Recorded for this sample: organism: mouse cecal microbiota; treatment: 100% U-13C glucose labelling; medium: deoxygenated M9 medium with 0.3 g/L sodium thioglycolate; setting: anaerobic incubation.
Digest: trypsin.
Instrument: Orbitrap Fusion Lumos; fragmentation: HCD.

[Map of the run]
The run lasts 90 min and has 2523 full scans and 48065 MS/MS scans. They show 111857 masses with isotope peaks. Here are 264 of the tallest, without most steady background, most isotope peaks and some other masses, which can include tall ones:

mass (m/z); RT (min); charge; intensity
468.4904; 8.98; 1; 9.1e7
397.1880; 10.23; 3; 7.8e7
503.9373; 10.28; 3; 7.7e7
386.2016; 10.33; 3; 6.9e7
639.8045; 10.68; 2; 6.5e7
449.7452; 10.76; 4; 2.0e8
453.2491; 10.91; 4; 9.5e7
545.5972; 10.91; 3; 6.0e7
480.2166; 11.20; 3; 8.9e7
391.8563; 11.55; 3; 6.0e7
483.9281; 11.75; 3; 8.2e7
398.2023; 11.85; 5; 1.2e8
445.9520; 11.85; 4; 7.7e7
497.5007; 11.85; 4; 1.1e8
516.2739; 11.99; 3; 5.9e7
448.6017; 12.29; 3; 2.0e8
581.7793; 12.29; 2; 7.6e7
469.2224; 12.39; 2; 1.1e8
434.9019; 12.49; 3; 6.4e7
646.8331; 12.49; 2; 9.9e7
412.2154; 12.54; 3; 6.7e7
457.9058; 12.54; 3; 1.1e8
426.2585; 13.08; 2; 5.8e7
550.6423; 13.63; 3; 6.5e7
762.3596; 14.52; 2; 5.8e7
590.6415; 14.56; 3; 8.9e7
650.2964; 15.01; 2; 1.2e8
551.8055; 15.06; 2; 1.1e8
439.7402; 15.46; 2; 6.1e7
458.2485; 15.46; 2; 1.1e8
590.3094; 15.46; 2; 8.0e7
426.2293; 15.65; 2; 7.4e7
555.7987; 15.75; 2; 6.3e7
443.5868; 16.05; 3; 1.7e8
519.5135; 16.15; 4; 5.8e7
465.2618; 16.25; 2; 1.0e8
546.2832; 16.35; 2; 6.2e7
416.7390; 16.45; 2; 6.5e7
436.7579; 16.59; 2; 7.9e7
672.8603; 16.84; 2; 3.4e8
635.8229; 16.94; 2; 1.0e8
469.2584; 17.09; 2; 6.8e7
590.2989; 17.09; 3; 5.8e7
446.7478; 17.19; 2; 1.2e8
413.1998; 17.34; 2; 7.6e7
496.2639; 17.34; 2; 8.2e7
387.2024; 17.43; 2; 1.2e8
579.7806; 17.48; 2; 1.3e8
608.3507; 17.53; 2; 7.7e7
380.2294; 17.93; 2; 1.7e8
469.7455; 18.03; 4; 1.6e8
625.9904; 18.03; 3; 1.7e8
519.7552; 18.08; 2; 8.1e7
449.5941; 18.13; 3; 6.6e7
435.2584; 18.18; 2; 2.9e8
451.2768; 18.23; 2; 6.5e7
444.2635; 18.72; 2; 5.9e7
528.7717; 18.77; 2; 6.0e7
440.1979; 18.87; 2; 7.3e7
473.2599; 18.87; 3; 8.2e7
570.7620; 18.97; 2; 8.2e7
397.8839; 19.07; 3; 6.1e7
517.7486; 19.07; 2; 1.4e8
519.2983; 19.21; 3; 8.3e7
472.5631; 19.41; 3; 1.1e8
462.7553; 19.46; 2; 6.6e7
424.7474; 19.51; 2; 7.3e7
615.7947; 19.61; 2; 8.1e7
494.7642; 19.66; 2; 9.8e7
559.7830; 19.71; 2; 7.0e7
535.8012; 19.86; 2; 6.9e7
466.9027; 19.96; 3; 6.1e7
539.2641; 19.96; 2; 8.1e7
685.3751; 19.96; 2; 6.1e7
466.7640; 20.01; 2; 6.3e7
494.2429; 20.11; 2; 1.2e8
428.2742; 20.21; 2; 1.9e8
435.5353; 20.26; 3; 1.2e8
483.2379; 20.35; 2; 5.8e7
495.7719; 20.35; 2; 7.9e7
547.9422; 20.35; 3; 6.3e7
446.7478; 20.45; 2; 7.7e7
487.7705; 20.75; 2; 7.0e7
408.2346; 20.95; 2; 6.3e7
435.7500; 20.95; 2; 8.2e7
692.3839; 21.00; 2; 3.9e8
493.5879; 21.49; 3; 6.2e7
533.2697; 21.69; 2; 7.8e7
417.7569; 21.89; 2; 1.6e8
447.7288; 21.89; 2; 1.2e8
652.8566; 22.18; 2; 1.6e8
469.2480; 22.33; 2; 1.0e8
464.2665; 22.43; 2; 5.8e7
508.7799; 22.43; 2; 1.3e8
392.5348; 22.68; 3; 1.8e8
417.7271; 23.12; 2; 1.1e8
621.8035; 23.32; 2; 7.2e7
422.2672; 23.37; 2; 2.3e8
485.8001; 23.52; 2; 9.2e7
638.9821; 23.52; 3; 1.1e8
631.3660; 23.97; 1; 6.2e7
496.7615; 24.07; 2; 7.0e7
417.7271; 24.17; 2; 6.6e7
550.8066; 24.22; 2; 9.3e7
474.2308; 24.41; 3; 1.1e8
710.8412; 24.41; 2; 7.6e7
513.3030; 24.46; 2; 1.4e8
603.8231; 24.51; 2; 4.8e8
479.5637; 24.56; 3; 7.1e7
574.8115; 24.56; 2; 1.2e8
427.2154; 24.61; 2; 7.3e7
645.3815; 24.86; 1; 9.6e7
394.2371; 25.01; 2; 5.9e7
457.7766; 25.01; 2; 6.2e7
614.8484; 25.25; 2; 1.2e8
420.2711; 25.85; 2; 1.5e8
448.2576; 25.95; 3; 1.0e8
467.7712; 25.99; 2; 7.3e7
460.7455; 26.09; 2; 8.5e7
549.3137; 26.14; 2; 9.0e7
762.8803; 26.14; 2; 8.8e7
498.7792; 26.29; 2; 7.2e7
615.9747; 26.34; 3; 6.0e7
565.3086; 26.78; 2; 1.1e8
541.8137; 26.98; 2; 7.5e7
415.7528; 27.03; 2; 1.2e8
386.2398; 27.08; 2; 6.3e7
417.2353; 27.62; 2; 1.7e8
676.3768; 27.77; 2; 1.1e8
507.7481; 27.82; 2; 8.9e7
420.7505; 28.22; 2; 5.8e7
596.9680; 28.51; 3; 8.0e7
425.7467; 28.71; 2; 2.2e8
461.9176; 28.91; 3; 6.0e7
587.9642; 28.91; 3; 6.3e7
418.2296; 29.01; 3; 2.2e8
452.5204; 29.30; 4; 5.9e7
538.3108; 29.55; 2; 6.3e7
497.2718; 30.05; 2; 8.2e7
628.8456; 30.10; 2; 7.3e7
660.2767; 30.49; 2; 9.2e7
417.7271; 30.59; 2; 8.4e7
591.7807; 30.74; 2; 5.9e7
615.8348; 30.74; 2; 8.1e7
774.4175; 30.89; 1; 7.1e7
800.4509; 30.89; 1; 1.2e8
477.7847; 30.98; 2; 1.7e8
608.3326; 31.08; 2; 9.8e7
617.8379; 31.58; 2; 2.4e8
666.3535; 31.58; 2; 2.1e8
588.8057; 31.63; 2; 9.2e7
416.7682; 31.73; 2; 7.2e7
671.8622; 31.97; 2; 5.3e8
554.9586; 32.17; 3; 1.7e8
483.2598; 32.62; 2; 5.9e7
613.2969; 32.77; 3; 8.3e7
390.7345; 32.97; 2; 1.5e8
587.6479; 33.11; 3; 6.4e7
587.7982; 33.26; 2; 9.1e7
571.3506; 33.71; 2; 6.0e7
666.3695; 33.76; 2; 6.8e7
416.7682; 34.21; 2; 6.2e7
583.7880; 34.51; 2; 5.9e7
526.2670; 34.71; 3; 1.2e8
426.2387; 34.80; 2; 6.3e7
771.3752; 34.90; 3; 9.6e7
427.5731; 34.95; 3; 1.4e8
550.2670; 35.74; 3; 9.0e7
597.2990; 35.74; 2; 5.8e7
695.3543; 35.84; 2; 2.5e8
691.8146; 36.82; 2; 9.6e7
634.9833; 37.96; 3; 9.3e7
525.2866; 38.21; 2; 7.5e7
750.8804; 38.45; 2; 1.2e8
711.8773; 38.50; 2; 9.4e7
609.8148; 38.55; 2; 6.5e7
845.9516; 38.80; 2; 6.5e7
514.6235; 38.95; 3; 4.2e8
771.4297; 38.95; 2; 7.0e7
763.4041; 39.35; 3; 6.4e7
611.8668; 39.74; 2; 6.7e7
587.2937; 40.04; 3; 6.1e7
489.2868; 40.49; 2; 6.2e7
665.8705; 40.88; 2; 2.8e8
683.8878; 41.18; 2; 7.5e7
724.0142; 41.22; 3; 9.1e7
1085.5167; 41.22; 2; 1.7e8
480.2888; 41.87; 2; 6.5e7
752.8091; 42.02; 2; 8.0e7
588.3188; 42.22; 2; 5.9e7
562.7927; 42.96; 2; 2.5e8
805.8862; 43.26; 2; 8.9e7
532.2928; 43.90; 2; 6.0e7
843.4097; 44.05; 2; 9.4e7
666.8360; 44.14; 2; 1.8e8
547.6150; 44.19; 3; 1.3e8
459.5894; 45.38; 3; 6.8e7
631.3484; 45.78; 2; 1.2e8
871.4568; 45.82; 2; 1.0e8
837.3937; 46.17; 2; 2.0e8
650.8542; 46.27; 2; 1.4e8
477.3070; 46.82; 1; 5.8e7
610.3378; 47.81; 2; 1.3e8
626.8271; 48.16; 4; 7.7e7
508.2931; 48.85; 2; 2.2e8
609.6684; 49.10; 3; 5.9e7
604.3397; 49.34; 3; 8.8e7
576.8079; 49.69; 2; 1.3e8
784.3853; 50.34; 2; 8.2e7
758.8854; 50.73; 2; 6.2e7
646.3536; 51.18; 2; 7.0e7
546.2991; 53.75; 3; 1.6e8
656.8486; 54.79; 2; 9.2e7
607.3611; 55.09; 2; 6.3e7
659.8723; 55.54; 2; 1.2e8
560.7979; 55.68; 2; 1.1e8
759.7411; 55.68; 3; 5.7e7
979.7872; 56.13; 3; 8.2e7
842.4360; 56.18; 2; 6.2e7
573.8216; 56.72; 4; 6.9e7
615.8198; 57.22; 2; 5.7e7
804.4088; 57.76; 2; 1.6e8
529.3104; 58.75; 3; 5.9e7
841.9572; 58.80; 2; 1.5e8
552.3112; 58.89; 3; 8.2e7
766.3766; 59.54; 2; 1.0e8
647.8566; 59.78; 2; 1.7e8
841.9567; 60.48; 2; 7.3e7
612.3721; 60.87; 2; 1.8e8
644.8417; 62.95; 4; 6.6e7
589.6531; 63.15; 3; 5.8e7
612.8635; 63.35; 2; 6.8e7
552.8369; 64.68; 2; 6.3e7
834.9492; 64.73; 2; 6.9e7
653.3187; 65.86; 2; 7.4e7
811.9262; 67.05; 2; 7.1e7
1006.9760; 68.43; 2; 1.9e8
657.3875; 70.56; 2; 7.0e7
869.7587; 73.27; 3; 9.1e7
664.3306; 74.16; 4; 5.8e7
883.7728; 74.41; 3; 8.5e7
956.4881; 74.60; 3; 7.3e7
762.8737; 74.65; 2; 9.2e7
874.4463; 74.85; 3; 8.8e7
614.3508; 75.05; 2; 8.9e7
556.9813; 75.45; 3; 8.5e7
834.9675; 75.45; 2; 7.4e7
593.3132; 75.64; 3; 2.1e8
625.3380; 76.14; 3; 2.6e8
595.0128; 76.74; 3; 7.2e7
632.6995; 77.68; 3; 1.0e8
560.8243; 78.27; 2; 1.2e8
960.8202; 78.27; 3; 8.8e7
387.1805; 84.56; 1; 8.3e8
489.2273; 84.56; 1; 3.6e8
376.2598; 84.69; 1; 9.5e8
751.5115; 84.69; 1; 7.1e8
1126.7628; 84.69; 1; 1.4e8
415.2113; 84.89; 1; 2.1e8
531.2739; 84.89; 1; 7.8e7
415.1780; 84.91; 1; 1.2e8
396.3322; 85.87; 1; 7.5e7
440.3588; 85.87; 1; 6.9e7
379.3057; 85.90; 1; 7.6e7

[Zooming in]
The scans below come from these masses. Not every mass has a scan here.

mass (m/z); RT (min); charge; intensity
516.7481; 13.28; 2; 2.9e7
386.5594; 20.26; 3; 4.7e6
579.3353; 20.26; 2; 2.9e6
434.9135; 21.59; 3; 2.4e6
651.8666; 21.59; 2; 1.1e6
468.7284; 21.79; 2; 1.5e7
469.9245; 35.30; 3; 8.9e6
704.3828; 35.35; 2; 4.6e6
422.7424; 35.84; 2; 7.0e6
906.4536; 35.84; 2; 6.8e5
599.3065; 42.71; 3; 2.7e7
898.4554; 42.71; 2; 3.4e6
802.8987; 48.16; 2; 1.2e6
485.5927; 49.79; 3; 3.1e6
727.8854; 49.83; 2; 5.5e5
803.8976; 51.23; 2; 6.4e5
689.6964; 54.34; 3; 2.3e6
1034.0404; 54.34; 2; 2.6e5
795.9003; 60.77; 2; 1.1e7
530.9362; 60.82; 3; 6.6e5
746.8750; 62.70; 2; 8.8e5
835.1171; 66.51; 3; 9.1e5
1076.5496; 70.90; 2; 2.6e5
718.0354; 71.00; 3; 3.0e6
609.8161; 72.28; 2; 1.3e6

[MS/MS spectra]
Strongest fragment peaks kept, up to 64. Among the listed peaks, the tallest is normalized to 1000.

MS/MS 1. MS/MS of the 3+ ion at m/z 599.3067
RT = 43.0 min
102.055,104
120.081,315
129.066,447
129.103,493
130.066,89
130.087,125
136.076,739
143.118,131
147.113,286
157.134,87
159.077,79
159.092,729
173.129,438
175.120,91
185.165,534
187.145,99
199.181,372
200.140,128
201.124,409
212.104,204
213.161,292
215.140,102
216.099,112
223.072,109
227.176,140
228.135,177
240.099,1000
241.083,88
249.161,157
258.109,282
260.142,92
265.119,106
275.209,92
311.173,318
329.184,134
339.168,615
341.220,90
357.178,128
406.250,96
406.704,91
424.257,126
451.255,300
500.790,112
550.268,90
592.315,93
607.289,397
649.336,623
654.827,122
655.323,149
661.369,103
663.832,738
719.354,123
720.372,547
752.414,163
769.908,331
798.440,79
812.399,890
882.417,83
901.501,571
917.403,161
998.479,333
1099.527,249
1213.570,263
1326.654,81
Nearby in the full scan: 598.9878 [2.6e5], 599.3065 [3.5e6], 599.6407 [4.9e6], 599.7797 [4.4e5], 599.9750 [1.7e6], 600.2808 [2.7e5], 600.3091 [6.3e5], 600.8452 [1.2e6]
Matches: {"EQVIINTWYGGEMKK": "75%", "EQVILNTWYGGEMKK": "25%"}
The I/L forms fit the peaks equally well.
Fragment ions for the first candidate:
  102.055 a1
  129.103 y1-H2O
  130.087 y1-NH3
  136.076 immonium Y
  147.113 y1
  159.092 immonium W
  185.165 internal VI-CO
  199.181 internal II-CO
  200.140 internal QV-CO
  213.161 internal VI
  216.099 internal NT
  227.176 internal II
  228.135 internal QV
  240.099 b2-H2O
  241.083 b2-NH3
  258.109 b2
  260.142 internal MK
  275.209 y2
  329.184 a3
  339.168 b3-H2O
  341.220 internal QVI
  357.178 b3
  406.250 y3
  406.704 y7++
  550.268 y9++
  592.315 y5
  607.289 y10++
  649.336 y6
  654.827 y11-H2O++
  655.323 y11-NH3++
  663.832 y11++
  720.372 y12++
  769.908 y13++
  798.440 b7
  812.399 y7
  998.479 y8
  1099.527 y9
  1213.570 y10
  1326.654 y11

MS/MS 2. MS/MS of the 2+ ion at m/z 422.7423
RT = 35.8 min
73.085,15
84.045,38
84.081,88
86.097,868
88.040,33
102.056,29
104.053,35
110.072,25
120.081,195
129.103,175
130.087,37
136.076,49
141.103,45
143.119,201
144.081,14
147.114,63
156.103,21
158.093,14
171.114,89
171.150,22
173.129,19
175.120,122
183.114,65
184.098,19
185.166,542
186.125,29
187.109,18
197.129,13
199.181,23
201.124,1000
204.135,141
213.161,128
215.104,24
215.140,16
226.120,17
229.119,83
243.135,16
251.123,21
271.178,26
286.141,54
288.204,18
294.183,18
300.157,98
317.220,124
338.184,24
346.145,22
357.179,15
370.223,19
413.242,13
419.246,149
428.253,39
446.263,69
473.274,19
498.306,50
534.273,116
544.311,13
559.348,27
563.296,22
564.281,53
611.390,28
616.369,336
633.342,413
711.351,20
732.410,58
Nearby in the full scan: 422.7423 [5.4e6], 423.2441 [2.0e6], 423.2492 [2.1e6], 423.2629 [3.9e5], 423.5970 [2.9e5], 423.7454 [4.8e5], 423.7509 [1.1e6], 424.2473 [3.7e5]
Matches: {"DLGIELGK": "90%"}
Fragment ions:
  84.045 immonium E-H2O
  84.081 immonium K-NH3
  86.097 immonium L/I
  88.040 a1
  102.056 immonium E
  129.103 y1-H2O
  130.087 y1-NH3
  143.119 internal LG-CO
  147.114 y1
  171.114 internal LG
  186.125 y2-H2O
  187.109 y2-NH3
  201.124 a2
  204.135 y2
  215.140 internal IE-CO
  229.119 b2
  243.135 internal IE
  286.141 b3
  300.157 internal GIE
  317.220 y3
  413.242 internal LGIE
  428.253 y4-H2O
  446.263 y4
  559.348 y5
  616.369 y6

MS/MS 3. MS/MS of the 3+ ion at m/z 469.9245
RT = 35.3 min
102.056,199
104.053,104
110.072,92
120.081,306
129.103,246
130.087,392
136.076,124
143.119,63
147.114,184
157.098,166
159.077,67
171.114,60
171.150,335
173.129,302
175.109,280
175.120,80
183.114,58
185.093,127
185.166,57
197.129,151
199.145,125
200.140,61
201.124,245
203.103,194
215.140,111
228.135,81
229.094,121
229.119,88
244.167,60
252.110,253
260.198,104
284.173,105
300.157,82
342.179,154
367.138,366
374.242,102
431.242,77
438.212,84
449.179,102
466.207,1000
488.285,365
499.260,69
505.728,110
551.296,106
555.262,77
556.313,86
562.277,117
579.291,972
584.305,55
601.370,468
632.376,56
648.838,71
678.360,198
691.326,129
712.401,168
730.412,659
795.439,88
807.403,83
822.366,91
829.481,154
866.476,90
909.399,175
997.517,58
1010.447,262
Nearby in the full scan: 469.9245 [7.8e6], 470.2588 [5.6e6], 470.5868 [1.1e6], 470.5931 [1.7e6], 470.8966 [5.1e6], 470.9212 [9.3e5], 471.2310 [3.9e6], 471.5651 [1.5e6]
Matches: {"NHDVLVEINNIK": "99%"}
Fragment ions:
  102.056 immonium E
  110.072 immonium H
  129.103 y1-H2O
  130.087 y1-NH3
  147.114 y1
  200.140 internal IN-CO
  201.124 internal VE-CO
  228.135 internal IN
  229.094 internal NN
  229.119 internal VE
  252.110 b2
  260.198 y2
  342.179 internal INN
  367.138 b3
  374.242 y3
  438.212 a4
  449.179 b4-NH3
  466.207 b4
  488.285 y4
  551.296 a5
  579.291 b5
  601.370 y5
  678.360 b6
  712.401 y6-H2O
  730.412 y6
  807.403 b7
  829.481 y7

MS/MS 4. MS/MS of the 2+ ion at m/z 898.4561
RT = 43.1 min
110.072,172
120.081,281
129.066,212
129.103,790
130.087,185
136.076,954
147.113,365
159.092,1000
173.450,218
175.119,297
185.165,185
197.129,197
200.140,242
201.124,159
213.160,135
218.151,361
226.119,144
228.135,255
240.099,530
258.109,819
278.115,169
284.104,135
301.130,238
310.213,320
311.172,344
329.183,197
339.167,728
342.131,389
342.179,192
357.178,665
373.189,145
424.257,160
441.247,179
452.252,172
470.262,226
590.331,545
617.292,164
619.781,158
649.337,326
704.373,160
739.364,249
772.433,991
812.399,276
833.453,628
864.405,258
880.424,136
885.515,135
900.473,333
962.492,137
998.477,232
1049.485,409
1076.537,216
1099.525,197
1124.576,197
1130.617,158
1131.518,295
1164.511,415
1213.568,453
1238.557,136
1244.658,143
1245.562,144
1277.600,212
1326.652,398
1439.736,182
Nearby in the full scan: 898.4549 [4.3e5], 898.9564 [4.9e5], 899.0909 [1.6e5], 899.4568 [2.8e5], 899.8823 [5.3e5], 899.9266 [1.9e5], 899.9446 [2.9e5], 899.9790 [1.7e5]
Matches: {"EQVIINTWYGGEMKK": "75%", "EQVILNTWYGGEMKK": "25%"}
The I/L forms fit the peaks equally well.
Fragment ions for the first candidate:
  129.103 y1-H2O
  130.087 y1-NH3
  136.076 immonium Y
  147.113 y1
  159.092 immonium W
  240.099 b2-H2O
  258.109 b2
  278.115 internal YGG
  329.183 a3
  339.167 b3-H2O
  357.178 b3
  452.252 b4-H2O
  470.262 b4
  649.337 y6
  812.399 y7
  998.477 y8
  1099.525 y9
  1213.568 y10
  1326.652 y11
  1439.736 y12

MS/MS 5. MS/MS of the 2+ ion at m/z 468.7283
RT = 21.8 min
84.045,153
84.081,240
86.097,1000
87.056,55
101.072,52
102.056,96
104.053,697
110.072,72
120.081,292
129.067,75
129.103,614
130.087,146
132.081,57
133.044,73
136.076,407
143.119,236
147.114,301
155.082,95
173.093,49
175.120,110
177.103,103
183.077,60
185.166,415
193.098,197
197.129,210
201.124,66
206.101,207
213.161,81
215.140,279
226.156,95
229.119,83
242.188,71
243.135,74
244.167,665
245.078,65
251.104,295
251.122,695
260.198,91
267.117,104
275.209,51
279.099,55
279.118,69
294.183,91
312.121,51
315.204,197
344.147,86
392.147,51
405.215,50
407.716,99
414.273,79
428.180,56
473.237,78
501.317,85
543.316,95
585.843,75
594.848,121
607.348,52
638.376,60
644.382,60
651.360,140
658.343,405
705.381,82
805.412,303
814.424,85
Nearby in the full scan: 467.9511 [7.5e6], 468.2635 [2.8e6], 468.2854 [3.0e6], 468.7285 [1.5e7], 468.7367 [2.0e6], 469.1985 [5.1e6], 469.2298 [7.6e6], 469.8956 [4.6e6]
Matches: {"MFDEVAPK": "99%"}
Fragment ions:
  84.045 immonium E-H2O
  84.081 immonium K-NH3
  102.056 immonium E
  104.053 immonium M
  120.081 immonium F
  129.103 y1-H2O
  130.087 y1-NH3
  147.114 y1
  226.156 y2-H2O
  244.167 y2
  251.122 a2
  279.118 b2
  315.204 y3
  344.147 internal DEV
  392.147 internal FDE
  414.273 y4
  543.316 y5
  658.343 y6
  805.412 y7

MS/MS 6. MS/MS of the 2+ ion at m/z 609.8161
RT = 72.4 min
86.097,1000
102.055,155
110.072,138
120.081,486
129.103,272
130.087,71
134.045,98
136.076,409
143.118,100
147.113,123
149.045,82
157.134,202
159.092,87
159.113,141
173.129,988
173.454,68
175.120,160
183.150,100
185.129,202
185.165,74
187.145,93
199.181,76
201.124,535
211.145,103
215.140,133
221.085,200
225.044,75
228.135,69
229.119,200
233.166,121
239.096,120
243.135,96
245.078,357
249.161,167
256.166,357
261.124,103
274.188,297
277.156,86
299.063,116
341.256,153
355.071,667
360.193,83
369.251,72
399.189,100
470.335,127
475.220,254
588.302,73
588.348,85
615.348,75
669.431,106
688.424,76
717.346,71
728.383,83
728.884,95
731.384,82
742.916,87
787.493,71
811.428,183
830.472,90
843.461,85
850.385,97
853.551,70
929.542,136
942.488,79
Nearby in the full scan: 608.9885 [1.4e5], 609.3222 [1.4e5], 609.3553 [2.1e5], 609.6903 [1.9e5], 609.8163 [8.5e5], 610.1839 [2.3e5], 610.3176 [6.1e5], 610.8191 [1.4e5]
Matches: {"LAAIPYVDLED": "60%"}
Fragment ions:
  86.097 immonium L/I
  102.055 immonium E
  134.045 y1
  136.076 immonium Y
  157.134 a2
  185.129 b2
  245.078 y2-H2O
  256.166 b3
  341.256 a4
  360.193 internal PYV
  369.251 b4
  475.220 internal PYVD
  588.302 internal PYVDL
  717.346 internal PYVDLE
  843.461 b8
  850.385 y7

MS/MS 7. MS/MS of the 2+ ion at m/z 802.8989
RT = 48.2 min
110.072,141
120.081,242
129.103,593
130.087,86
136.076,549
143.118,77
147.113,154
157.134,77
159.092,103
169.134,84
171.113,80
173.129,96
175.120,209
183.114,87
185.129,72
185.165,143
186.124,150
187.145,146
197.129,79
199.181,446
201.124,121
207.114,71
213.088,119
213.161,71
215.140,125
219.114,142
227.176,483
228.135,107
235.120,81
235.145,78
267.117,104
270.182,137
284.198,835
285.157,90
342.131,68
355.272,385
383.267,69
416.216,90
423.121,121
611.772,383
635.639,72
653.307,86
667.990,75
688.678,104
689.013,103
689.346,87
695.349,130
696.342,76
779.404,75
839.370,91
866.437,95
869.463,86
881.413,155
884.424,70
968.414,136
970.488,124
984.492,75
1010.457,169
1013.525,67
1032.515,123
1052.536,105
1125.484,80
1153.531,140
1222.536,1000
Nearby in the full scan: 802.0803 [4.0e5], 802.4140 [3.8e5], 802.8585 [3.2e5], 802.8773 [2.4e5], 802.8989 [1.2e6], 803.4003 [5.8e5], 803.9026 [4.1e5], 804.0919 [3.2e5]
Matches: {"LLGVPDEGEFSGQTR": "99%"}
Fragment ions:
  120.081 immonium F
  175.120 y1
  199.181 a2
  227.176 b2
  270.182 internal LGV
  284.198 b3
  342.131 internal PDE
  355.272 a4
  383.267 b4
  611.772 y11++
  695.349 y6
  881.413 y8
  1010.457 y9
  1125.484 y10
  1222.536 y11

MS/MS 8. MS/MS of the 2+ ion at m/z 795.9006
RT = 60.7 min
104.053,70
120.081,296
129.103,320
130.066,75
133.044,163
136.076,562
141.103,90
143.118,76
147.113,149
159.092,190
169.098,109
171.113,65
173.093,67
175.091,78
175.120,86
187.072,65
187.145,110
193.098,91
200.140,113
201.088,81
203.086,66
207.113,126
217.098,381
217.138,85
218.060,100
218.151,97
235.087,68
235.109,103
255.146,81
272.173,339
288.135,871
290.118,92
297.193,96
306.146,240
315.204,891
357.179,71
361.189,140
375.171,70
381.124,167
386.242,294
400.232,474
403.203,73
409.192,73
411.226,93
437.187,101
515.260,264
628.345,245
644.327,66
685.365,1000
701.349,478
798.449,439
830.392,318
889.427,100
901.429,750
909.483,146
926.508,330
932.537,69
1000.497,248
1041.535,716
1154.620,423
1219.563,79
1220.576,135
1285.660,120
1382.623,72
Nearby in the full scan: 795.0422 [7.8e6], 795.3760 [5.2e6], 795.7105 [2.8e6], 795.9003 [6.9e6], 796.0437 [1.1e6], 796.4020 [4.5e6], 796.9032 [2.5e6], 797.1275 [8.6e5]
Matches: {"FSAMLDQLGIDQPR": "99%"}
Fragment ions:
  104.053 immonium M
  120.081 immonium F
  143.118 internal LG-CO
  171.113 internal LG
  175.091 internal AM-CO
  175.120 y1
  203.086 internal AM
  207.113 a2
  217.098 b2-H2O
  235.109 b2
  255.146 y2-NH3
  272.173 y2
  288.135 b3-H2O
  290.118 internal SAM
  306.146 b3
  357.179 internal LDQ
  400.232 y3
  403.203 internal SAML
  409.192 a4
  437.187 b4
  515.260 y4
  628.345 y5
  685.365 y6
  798.449 y7
  909.483 y8-NH3
  926.508 y8
  1041.535 y9
  1154.620 y10
  1285.660 y11
Looks chimeric with: AKEWIC[Carbamidomethyl]TIC[Carbamidomethyl]GYVAEGEEAPAK (3+, m/z 794.71): y1 147.113, b2 200.140, y2 218.151, y3 315.204, y4 386.242, y6 644.327, y7 701.349, y8 830.392, b7 889.427, y9 901.429, y10 1000.497, b10 1219.563, y12 1220.576, b11 1382.623

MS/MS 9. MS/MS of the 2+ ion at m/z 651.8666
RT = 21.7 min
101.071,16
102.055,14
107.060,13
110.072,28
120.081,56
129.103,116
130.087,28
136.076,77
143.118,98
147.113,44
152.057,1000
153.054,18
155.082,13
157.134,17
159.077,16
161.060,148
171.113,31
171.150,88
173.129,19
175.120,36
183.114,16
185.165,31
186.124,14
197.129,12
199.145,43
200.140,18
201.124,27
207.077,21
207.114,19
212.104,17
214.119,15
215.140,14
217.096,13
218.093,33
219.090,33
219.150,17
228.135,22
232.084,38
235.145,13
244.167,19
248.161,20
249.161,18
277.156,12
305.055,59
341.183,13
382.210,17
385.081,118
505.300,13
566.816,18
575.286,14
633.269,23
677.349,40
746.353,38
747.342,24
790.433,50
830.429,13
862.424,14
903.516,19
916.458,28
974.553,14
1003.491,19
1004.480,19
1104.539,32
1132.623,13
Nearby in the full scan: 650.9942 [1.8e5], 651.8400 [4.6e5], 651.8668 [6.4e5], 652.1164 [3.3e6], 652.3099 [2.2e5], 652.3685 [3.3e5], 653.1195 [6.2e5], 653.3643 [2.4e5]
Matches: {"GIGTAILGDKETK": "99%"}
Fragment ions:
  102.055 immonium E
  129.103 y1-H2O
  130.087 y1-NH3
  143.118 a2
  147.113 y1
  171.113 b2
  200.140 a3
  228.135 b3
  248.161 y2
  382.210 b5-H2O
  505.300 y4
  566.816 y11++
  677.349 y6
  790.433 y7
  903.516 y8
  974.553 y9
  1132.623 y11
Looks chimeric with: VVTSGIIC[Carbamidomethyl]DNPK (2+, m/z 651.84): b2 199.145, y2 244.167, y5 633.269, y6 746.353, y8 916.458, y9 1003.491, y10 1104.539

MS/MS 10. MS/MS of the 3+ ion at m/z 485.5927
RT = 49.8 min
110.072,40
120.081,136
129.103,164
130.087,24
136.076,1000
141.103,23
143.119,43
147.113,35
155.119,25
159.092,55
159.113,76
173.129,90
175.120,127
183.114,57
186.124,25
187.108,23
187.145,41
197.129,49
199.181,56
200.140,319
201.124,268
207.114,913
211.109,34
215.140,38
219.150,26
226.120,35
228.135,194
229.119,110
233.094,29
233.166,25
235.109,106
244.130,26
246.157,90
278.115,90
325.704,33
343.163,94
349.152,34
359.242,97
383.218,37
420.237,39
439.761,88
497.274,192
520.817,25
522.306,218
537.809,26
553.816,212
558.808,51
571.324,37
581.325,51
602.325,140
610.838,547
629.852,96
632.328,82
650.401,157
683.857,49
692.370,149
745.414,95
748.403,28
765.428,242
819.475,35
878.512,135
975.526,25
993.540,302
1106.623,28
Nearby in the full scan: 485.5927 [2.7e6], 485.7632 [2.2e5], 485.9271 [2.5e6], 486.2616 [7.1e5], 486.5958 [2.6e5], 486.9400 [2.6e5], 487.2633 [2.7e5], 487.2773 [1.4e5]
Matches: {"AYNLDIDKYIAR": "99%"}
Fragment ions:
  136.076 immonium Y
  175.120 y1
  200.140 internal NL-CO
  201.124 internal LD-CO
  207.114 a2
  228.135 internal NL
  229.119 internal LD
  235.109 b2
  244.130 internal DK
  246.157 y2
  278.115 internal YN
  325.704 y5++
  343.163 internal NLD
  349.152 b3
  359.242 y3
  383.218 y6++
  439.761 y7++
  497.274 y8++
  522.306 y4
  553.816 y9++
  602.325 y10-NH3++
  610.838 y10++
  650.401 y5
  683.857 y11-NH3++
  692.370 y11++
  748.403 y6-NH3
  765.428 y6
  878.512 y7
  975.526 y8-H2O
  993.540 y8
  1106.623 y9

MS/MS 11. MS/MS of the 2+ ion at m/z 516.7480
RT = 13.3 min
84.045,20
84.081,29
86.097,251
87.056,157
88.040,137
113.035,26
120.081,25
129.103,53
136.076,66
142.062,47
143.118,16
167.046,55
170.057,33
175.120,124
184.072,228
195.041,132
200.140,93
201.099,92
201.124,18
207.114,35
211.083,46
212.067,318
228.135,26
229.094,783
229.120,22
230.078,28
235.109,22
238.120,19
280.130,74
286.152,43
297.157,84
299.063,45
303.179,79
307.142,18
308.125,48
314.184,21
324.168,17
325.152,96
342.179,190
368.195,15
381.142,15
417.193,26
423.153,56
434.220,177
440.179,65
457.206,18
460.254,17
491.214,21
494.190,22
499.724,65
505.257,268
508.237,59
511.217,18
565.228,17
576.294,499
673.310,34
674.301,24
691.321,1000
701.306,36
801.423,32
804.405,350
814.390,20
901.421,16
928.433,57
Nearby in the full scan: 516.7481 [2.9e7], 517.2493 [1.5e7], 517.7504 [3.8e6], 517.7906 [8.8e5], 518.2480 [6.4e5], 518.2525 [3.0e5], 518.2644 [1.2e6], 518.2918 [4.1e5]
Matches: {"NNIDAAMQR": "99%"}
Fragment ions:
  84.045 immonium Q-NH3
  86.097 immonium L/I
  87.056 a1
  88.040 immonium D
  175.120 y1
  200.140 internal NI-CO
  201.099 a2
  201.124 internal ID-CO
  211.083 b2-H2O
  212.067 b2-NH3
  228.135 internal NI
  229.094 b2
  229.120 internal ID
  286.152 y2-NH3
  303.179 y2
  314.184 a3
  324.168 b3-H2O
  325.152 b3-NH3
  342.179 b3
  417.193 y3-NH3
  434.220 y3
  440.179 b4-NH3
  457.206 b4
  505.257 y4
  508.237 p-NH3++
  511.217 b5-NH3
  576.294 y5
  673.310 y6-H2O
  674.301 y6-NH3
  691.321 y6
  804.405 y7
  901.421 y8-NH3

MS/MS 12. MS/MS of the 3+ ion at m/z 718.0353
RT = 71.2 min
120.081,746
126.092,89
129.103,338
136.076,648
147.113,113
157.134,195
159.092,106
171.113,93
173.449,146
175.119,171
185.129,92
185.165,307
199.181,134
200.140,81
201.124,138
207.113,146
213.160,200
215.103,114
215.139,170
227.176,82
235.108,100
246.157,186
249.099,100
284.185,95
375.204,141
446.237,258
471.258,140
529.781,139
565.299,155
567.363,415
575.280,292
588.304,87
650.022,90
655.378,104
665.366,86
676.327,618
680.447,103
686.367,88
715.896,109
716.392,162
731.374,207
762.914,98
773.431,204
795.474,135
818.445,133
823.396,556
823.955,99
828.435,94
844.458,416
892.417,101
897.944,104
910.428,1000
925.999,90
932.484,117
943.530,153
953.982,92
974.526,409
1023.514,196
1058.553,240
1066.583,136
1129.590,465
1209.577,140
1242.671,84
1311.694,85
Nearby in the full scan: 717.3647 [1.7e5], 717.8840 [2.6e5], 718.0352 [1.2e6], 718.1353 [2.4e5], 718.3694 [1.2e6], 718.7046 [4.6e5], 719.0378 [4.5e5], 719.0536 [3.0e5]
Matches: {"KVNEPYLVDALSFTEAEAR": "99%"}
Fragment ions:
  120.081 immonium F
  136.076 immonium Y
  157.134 internal AL-CO
  175.119 y1
  185.129 internal AL
  185.165 internal LV-CO
  201.124 internal LS
  207.113 internal SF-CO
  213.160 internal LV
  215.103 internal VD
  235.108 internal SF
  246.157 y2
  375.204 y3
  446.237 y4
  471.258 b4
  529.781 b9++
  565.299 b10++
  575.280 y5
  588.304 internal PYLVD
  676.327 y6
  731.374 b6
  823.396 y7
  844.458 b7
  892.417 y8-H2O
  910.428 y8
  943.530 b8
  953.982 b17++
  1023.514 y9
  1058.553 b9
  1129.590 b10
  1209.577 y11
  1242.671 b11
  1311.694 b12-H2O

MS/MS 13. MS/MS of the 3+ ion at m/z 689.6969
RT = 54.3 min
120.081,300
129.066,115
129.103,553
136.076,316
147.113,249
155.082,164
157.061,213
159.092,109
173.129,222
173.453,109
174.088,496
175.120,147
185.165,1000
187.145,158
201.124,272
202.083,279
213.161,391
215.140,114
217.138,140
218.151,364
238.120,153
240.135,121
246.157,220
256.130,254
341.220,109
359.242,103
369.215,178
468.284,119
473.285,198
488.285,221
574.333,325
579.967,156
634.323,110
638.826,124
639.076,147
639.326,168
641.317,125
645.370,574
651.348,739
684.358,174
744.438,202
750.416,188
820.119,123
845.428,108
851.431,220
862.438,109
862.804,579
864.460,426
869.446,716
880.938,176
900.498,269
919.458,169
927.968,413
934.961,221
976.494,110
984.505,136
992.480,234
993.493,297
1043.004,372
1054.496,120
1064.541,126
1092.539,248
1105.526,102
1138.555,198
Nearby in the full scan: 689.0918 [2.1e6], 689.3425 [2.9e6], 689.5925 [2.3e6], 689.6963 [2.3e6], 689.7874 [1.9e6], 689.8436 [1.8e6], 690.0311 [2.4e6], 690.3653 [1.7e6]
Matches: {"VLDEKLGFTAENVYNQVK": "99%"}
Fragment ions:
  120.081 immonium F
  129.103 y1-H2O
  136.076 immonium Y
  147.113 y1
  185.165 a2
  213.161 b2
  369.215 b7-H2O++
  488.285 y4
  634.323 y5-NH3
  651.348 y5
  750.416 y6
  864.460 y7
  919.458 y16-NH3++
  927.968 y16++
  984.505 y17++
  1064.541 y9

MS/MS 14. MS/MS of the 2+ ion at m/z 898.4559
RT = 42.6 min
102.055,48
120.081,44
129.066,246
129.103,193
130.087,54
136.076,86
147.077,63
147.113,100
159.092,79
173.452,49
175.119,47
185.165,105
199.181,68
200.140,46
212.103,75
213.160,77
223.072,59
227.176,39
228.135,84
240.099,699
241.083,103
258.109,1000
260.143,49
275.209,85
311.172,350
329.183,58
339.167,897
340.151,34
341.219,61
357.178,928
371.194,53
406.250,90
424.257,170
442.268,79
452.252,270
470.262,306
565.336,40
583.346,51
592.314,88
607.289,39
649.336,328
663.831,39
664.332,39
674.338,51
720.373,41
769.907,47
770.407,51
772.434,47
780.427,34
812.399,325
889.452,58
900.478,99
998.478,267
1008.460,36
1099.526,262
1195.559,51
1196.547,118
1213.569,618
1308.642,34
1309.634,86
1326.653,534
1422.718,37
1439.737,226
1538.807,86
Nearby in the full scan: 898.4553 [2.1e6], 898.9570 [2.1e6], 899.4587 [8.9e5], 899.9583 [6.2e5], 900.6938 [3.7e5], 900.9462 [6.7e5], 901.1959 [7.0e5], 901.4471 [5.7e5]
Matches: {"EQVIINTWYGGEMKK": "75%", "EQVILNTWYGGEMKK": "25%"}
The I/L forms fit the peaks equally well.
Fragment ions for the first candidate:
  102.055 a1
  129.103 y1-H2O
  130.087 y1-NH3
  136.076 immonium Y
  147.113 y1
  159.092 immonium W
  185.165 internal VI-CO
  199.181 internal II-CO
  200.140 internal QV-CO
  213.160 internal VI
  227.176 internal II
  228.135 internal QV
  240.099 b2-H2O
  241.083 b2-NH3
  258.109 b2
  260.143 internal MK
  275.209 y2
  329.183 a3
  339.167 b3-H2O
  340.151 b3-NH3
  341.219 internal QVI
  357.178 b3
  406.250 y3
  442.268 a4
  452.252 b4-H2O
  470.262 b4
  565.336 b5-H2O
  583.346 b5
  592.314 y5
  607.289 y10++
  649.336 y6
  663.831 y11++
  664.332 y11++ isotope
  720.373 y12++
  769.907 y13++
  770.407 y13++ isotope
  780.427 b7-H2O
  812.399 y7
  889.452 p-H2O++
  998.478 y8
  1099.526 y9
  1195.559 y10-H2O
  1196.547 y10-NH3
  1213.569 y10
  1308.642 y11-H2O
  1309.634 y11-NH3
  1326.653 y11
  1422.718 y12-NH3
  1439.737 y12
  1538.807 y13

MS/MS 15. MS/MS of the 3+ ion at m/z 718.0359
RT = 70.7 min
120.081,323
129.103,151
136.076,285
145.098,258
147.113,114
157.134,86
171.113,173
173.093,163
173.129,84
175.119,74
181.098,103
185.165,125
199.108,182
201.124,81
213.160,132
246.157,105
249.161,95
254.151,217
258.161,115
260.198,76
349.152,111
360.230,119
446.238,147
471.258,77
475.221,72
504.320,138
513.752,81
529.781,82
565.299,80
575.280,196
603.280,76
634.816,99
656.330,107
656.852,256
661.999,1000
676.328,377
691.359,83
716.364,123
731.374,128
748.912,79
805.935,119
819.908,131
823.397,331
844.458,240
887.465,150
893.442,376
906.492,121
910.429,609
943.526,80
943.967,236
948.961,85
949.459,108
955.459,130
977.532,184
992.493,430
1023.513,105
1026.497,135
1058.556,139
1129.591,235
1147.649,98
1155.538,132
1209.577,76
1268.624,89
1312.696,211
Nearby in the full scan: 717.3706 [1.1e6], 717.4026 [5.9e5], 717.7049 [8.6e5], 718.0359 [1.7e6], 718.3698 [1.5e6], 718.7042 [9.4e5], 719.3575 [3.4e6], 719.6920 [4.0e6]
Same precursor as scan 12 and at about the same time. Shared peaks include scan 12's y2, y4, y5, y6, y7, y8, y9 and y11.
Matches: {"KVNEPYLVDALSFTEAEAR": "99%"}
Fragment ions:
  120.081 immonium F
  136.076 immonium Y
  175.119 y1
  246.157 y2
  446.238 y4
  471.258 b4
  529.781 b9++
  565.299 b10++
  575.280 y5
  676.328 y6
  731.374 b6
  823.397 y7
  844.458 b7
  910.429 y8
  943.526 b8
  1023.513 y9
  1058.556 b9
  1129.591 b10
  1209.577 y11

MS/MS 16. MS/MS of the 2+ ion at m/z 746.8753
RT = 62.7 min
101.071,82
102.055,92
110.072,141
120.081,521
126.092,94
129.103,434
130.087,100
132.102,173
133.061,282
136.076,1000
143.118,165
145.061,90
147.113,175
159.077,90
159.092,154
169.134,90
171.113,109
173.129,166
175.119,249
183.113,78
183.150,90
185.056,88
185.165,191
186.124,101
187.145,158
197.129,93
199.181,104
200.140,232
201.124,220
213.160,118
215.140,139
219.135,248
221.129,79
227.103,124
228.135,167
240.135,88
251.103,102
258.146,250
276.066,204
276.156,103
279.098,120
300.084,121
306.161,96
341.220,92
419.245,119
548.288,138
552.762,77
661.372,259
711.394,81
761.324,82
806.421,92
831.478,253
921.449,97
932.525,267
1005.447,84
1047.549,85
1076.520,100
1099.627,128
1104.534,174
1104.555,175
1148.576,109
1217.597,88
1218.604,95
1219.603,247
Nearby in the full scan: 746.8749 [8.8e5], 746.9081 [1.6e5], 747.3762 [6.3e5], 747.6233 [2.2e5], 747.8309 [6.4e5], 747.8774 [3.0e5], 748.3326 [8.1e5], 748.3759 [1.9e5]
Matches: {"YDDPNRPFVLGSL": "99%"}
Fragment ions:
  120.081 immonium F
  132.102 y1
  136.076 immonium Y
  201.124 y2-H2O
  219.135 y2
  251.103 a2
  258.146 y3-H2O
  276.156 y3
  279.098 b2
  552.762 b9++
  711.394 internal PNRPFV
  761.324 b6
  1005.447 b8
  1099.627 y10
  1217.597 b10
  1218.604 b10 isotope

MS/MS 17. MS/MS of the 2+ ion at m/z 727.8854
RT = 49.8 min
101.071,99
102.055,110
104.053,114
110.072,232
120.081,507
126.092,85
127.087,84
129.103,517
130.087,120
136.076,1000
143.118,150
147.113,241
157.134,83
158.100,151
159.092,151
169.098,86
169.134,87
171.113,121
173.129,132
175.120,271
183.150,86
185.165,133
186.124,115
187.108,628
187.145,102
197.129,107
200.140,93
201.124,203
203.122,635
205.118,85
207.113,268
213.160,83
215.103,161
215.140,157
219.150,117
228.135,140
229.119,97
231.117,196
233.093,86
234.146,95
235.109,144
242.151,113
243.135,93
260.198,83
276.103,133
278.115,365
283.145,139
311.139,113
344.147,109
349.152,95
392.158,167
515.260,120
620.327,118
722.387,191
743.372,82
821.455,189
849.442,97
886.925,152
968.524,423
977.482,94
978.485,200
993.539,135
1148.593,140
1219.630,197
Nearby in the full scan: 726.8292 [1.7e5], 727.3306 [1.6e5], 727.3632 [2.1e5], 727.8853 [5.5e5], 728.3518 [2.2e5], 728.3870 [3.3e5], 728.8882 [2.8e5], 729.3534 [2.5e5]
Same neutral mass as scan 10, in a different charge state and at about the same time. Shared peaks include scan 10's b2, b3, y1 and y8.
Matches: {"AYNLDIDKYIAR": "90%"}
Fragment ions:
  136.076 immonium Y
  175.120 y1
  207.113 a2
  235.109 b2
  349.152 b3
  993.539 y8

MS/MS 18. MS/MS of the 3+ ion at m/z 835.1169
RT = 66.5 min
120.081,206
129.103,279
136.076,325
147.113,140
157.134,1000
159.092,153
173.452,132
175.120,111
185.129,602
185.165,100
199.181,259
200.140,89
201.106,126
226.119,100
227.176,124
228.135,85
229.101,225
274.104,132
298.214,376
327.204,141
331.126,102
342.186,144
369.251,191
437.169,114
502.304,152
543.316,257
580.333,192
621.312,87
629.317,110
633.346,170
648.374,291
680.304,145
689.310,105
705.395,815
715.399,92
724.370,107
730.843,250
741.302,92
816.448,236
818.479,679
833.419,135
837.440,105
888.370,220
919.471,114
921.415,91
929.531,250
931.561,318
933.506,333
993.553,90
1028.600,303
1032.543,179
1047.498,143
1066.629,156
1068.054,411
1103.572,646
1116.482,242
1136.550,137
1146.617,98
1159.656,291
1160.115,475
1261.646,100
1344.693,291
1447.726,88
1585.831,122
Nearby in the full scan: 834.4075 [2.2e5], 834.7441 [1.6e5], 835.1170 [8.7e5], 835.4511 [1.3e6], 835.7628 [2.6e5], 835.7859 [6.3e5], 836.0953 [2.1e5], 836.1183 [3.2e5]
Matches: {"AIIAANINHPEAEPMIIGPAFSVK": "90%"}
Fragment ions:
  120.081 immonium F
  129.103 y1-H2O
  147.113 y1
  157.134 a2
  185.129 b2
  199.181 internal II-CO
  200.140 internal NI-CO
  201.106 internal PM-CO
  226.119 internal GPA
  227.176 internal II
  228.135 internal NI
  229.101 internal PM
  298.214 b3
  342.186 internal PMI
  369.251 b4
  580.333 y11++
  648.374 y6
  705.395 y7
  818.479 y8
  931.561 y9
  1032.543 y19++
  1068.054 y20++
  1103.572 y21++
  1159.656 y11
  1160.115 y22++
  1344.693 b13
  1585.831 y15

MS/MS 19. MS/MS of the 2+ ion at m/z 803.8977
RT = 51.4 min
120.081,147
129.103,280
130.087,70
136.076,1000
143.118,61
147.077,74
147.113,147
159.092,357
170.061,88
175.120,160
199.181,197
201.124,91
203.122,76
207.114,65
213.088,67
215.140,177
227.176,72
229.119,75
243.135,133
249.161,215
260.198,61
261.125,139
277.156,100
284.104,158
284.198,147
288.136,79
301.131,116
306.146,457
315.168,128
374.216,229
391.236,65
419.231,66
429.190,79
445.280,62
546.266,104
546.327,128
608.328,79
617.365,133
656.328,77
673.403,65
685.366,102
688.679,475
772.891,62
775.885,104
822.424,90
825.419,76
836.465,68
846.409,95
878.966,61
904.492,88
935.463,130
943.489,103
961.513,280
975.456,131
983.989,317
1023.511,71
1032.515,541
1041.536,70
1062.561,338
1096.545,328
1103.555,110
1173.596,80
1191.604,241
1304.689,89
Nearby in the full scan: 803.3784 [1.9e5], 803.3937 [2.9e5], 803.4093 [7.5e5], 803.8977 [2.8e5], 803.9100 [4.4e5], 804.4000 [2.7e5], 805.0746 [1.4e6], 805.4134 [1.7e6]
Against scan 8, the neutral mass is about 15.99 Da heavier. Shared peaks include scan 8's b3, y1, y6 and y9.
Matches: {"FSAM[Oxidation]LDQLGIDQPR": "90%"}
Fragment ions:
  120.081 immonium F
  175.120 y1
  207.114 a2
  288.136 b3-H2O
  306.146 b3
  685.366 y6
  1023.511 y9-H2O
  1041.536 y9

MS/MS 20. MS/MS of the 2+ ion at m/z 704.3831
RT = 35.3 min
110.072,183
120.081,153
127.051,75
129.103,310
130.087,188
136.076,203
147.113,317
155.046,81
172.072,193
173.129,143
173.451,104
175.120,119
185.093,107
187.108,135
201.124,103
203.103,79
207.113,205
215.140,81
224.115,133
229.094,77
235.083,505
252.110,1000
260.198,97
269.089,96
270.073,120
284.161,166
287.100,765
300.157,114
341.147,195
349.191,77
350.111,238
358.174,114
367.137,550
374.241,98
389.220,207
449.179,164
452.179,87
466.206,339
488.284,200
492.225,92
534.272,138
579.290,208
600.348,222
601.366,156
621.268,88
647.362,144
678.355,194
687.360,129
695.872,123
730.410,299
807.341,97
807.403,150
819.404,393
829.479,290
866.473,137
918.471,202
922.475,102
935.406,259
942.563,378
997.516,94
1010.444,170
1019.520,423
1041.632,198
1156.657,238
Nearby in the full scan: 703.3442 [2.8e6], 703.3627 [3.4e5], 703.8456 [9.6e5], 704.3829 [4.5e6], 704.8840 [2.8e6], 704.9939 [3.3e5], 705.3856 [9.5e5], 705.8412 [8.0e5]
The same neutral mass as scan 3, at another charge and at about the same time. Recurring here: that scan's b7, y1, y2, y3, y4, y5, y6 and y7.
Matches: {"NHDVLVEINNIK": "99%"}
Fragment ions:
  110.072 immonium H
  129.103 y1-H2O
  130.087 y1-NH3
  147.113 y1
  224.115 a2
  229.094 internal NN
  235.083 b2-NH3
  252.110 b2
  260.198 y2
  350.111 b3-NH3
  367.137 b3
  374.241 y3
  449.179 b4-NH3
  466.206 b4
  488.284 y4
  579.290 b5
  601.366 y5
  647.362 y11++
  678.355 b6
  695.872 p-NH3++
  730.410 y6
  807.403 b7
  829.479 y7
  942.563 y8
  1041.632 y9
  1156.657 y10

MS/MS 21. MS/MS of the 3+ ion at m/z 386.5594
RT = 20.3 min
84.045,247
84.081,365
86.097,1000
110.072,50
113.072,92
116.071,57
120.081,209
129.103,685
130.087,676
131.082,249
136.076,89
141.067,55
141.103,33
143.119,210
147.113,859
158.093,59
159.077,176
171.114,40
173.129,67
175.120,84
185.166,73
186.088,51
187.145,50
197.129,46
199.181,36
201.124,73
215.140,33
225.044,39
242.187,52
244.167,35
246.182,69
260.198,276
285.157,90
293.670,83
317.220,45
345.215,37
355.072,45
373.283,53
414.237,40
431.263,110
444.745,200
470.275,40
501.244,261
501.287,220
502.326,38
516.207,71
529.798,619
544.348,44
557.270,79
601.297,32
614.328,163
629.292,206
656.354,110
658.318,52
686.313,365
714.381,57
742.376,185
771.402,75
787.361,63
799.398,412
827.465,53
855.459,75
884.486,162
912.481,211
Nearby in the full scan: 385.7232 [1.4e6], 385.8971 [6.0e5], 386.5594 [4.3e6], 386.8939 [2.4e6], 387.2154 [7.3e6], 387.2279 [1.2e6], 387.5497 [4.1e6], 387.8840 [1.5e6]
Matches: {"GTRADLLNAVK": "99%"}
Fragment ions:
  84.081 immonium K-NH3
  86.097 immonium L/I
  129.103 y1-H2O
  130.087 y1-NH3
  131.082 a2
  141.067 b2-H2O
  147.113 y1
  158.093 b3++
  159.077 b2
  246.182 y2
  285.157 internal NAV
  317.220 y3
  414.237 y4-NH3
  431.263 y4
  501.244 b5
  544.348 y5
  614.328 b6
Looks chimeric with: TGIDRDELLK (3+, m/z 387.22): y2 260.198, y3 373.283, y4 502.326, b6 658.318, b7 787.361

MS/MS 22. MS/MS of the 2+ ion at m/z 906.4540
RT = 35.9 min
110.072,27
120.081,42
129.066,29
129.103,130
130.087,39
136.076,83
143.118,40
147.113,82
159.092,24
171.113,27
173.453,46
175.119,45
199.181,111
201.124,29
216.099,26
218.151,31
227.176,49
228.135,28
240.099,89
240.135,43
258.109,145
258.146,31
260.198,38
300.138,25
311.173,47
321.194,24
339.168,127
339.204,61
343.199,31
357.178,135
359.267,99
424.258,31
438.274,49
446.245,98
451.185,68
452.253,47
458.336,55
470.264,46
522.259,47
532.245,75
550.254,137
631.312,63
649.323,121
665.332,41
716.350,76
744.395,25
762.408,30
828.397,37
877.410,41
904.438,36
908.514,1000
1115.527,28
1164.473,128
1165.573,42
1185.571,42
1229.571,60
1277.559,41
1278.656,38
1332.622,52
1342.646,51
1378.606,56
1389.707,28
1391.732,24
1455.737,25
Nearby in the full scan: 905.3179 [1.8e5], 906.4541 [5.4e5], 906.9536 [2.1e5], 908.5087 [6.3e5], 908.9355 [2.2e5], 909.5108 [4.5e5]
Matches: {"EQVIINTWYGGEM[Oxidation]KK": "75%", "EQVILNTWYGGEM[Oxidation]KK": "25%"}
The I/L forms fit the peaks equally well.
Fragment ions for the first candidate:
  129.103 y1-H2O
  130.087 y1-NH3
  136.076 immonium Y
  147.113 y1
  159.092 immonium W
  240.099 b2-H2O
  258.109 b2
  339.168 b3-H2O
  357.178 b3
  452.253 b4-H2O
  470.264 b4
  665.332 y6
  828.397 y7
  1115.527 y9
  1165.573 y10-CH4SO
  1229.571 y10
  1278.656 y11-CH4SO
  1342.646 y11
  1391.732 y12-CH4SO
  1455.737 y12

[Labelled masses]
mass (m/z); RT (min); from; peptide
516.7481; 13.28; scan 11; NNIDAAMQR
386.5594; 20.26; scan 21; GTRADLLNAVK
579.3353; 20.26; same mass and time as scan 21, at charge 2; GTRADLLNAVK
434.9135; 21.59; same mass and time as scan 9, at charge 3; GIGTAILGDKETK
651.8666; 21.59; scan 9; GIGTAILGDKETK
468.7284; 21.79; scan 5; MFDEVAPK
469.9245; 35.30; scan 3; NHDVLVEINNIK
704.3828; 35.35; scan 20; NHDVLVEINNIK
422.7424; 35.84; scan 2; DLGIELGK
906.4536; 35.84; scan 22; EQVIINTWYGGEM[Oxidation]KK (I or L uncertain)
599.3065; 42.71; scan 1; EQVIINTWYGGEMKK (I or L uncertain)
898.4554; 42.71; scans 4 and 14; EQVIINTWYGGEMKK (I or L uncertain)
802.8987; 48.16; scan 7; LLGVPDEGEFSGQTR
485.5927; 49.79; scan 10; AYNLDIDKYIAR
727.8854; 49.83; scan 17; AYNLDIDKYIAR
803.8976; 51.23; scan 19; FSAM[Oxidation]LDQLGIDQPR
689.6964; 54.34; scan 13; VLDEKLGFTAENVYNQVK
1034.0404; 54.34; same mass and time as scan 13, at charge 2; VLDEKLGFTAENVYNQVK
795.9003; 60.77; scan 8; FSAMLDQLGIDQPR
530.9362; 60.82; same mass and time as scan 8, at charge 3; FSAMLDQLGIDQPR
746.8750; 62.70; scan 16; YDDPNRPFVLGSL
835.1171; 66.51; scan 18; AIIAANINHPEAEPMIIGPAFSVK
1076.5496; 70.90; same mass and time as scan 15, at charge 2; KVNEPYLVDALSFTEAEAR
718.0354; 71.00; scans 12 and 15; KVNEPYLVDALSFTEAEAR
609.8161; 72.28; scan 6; LAAIPYVDLED (uncertain)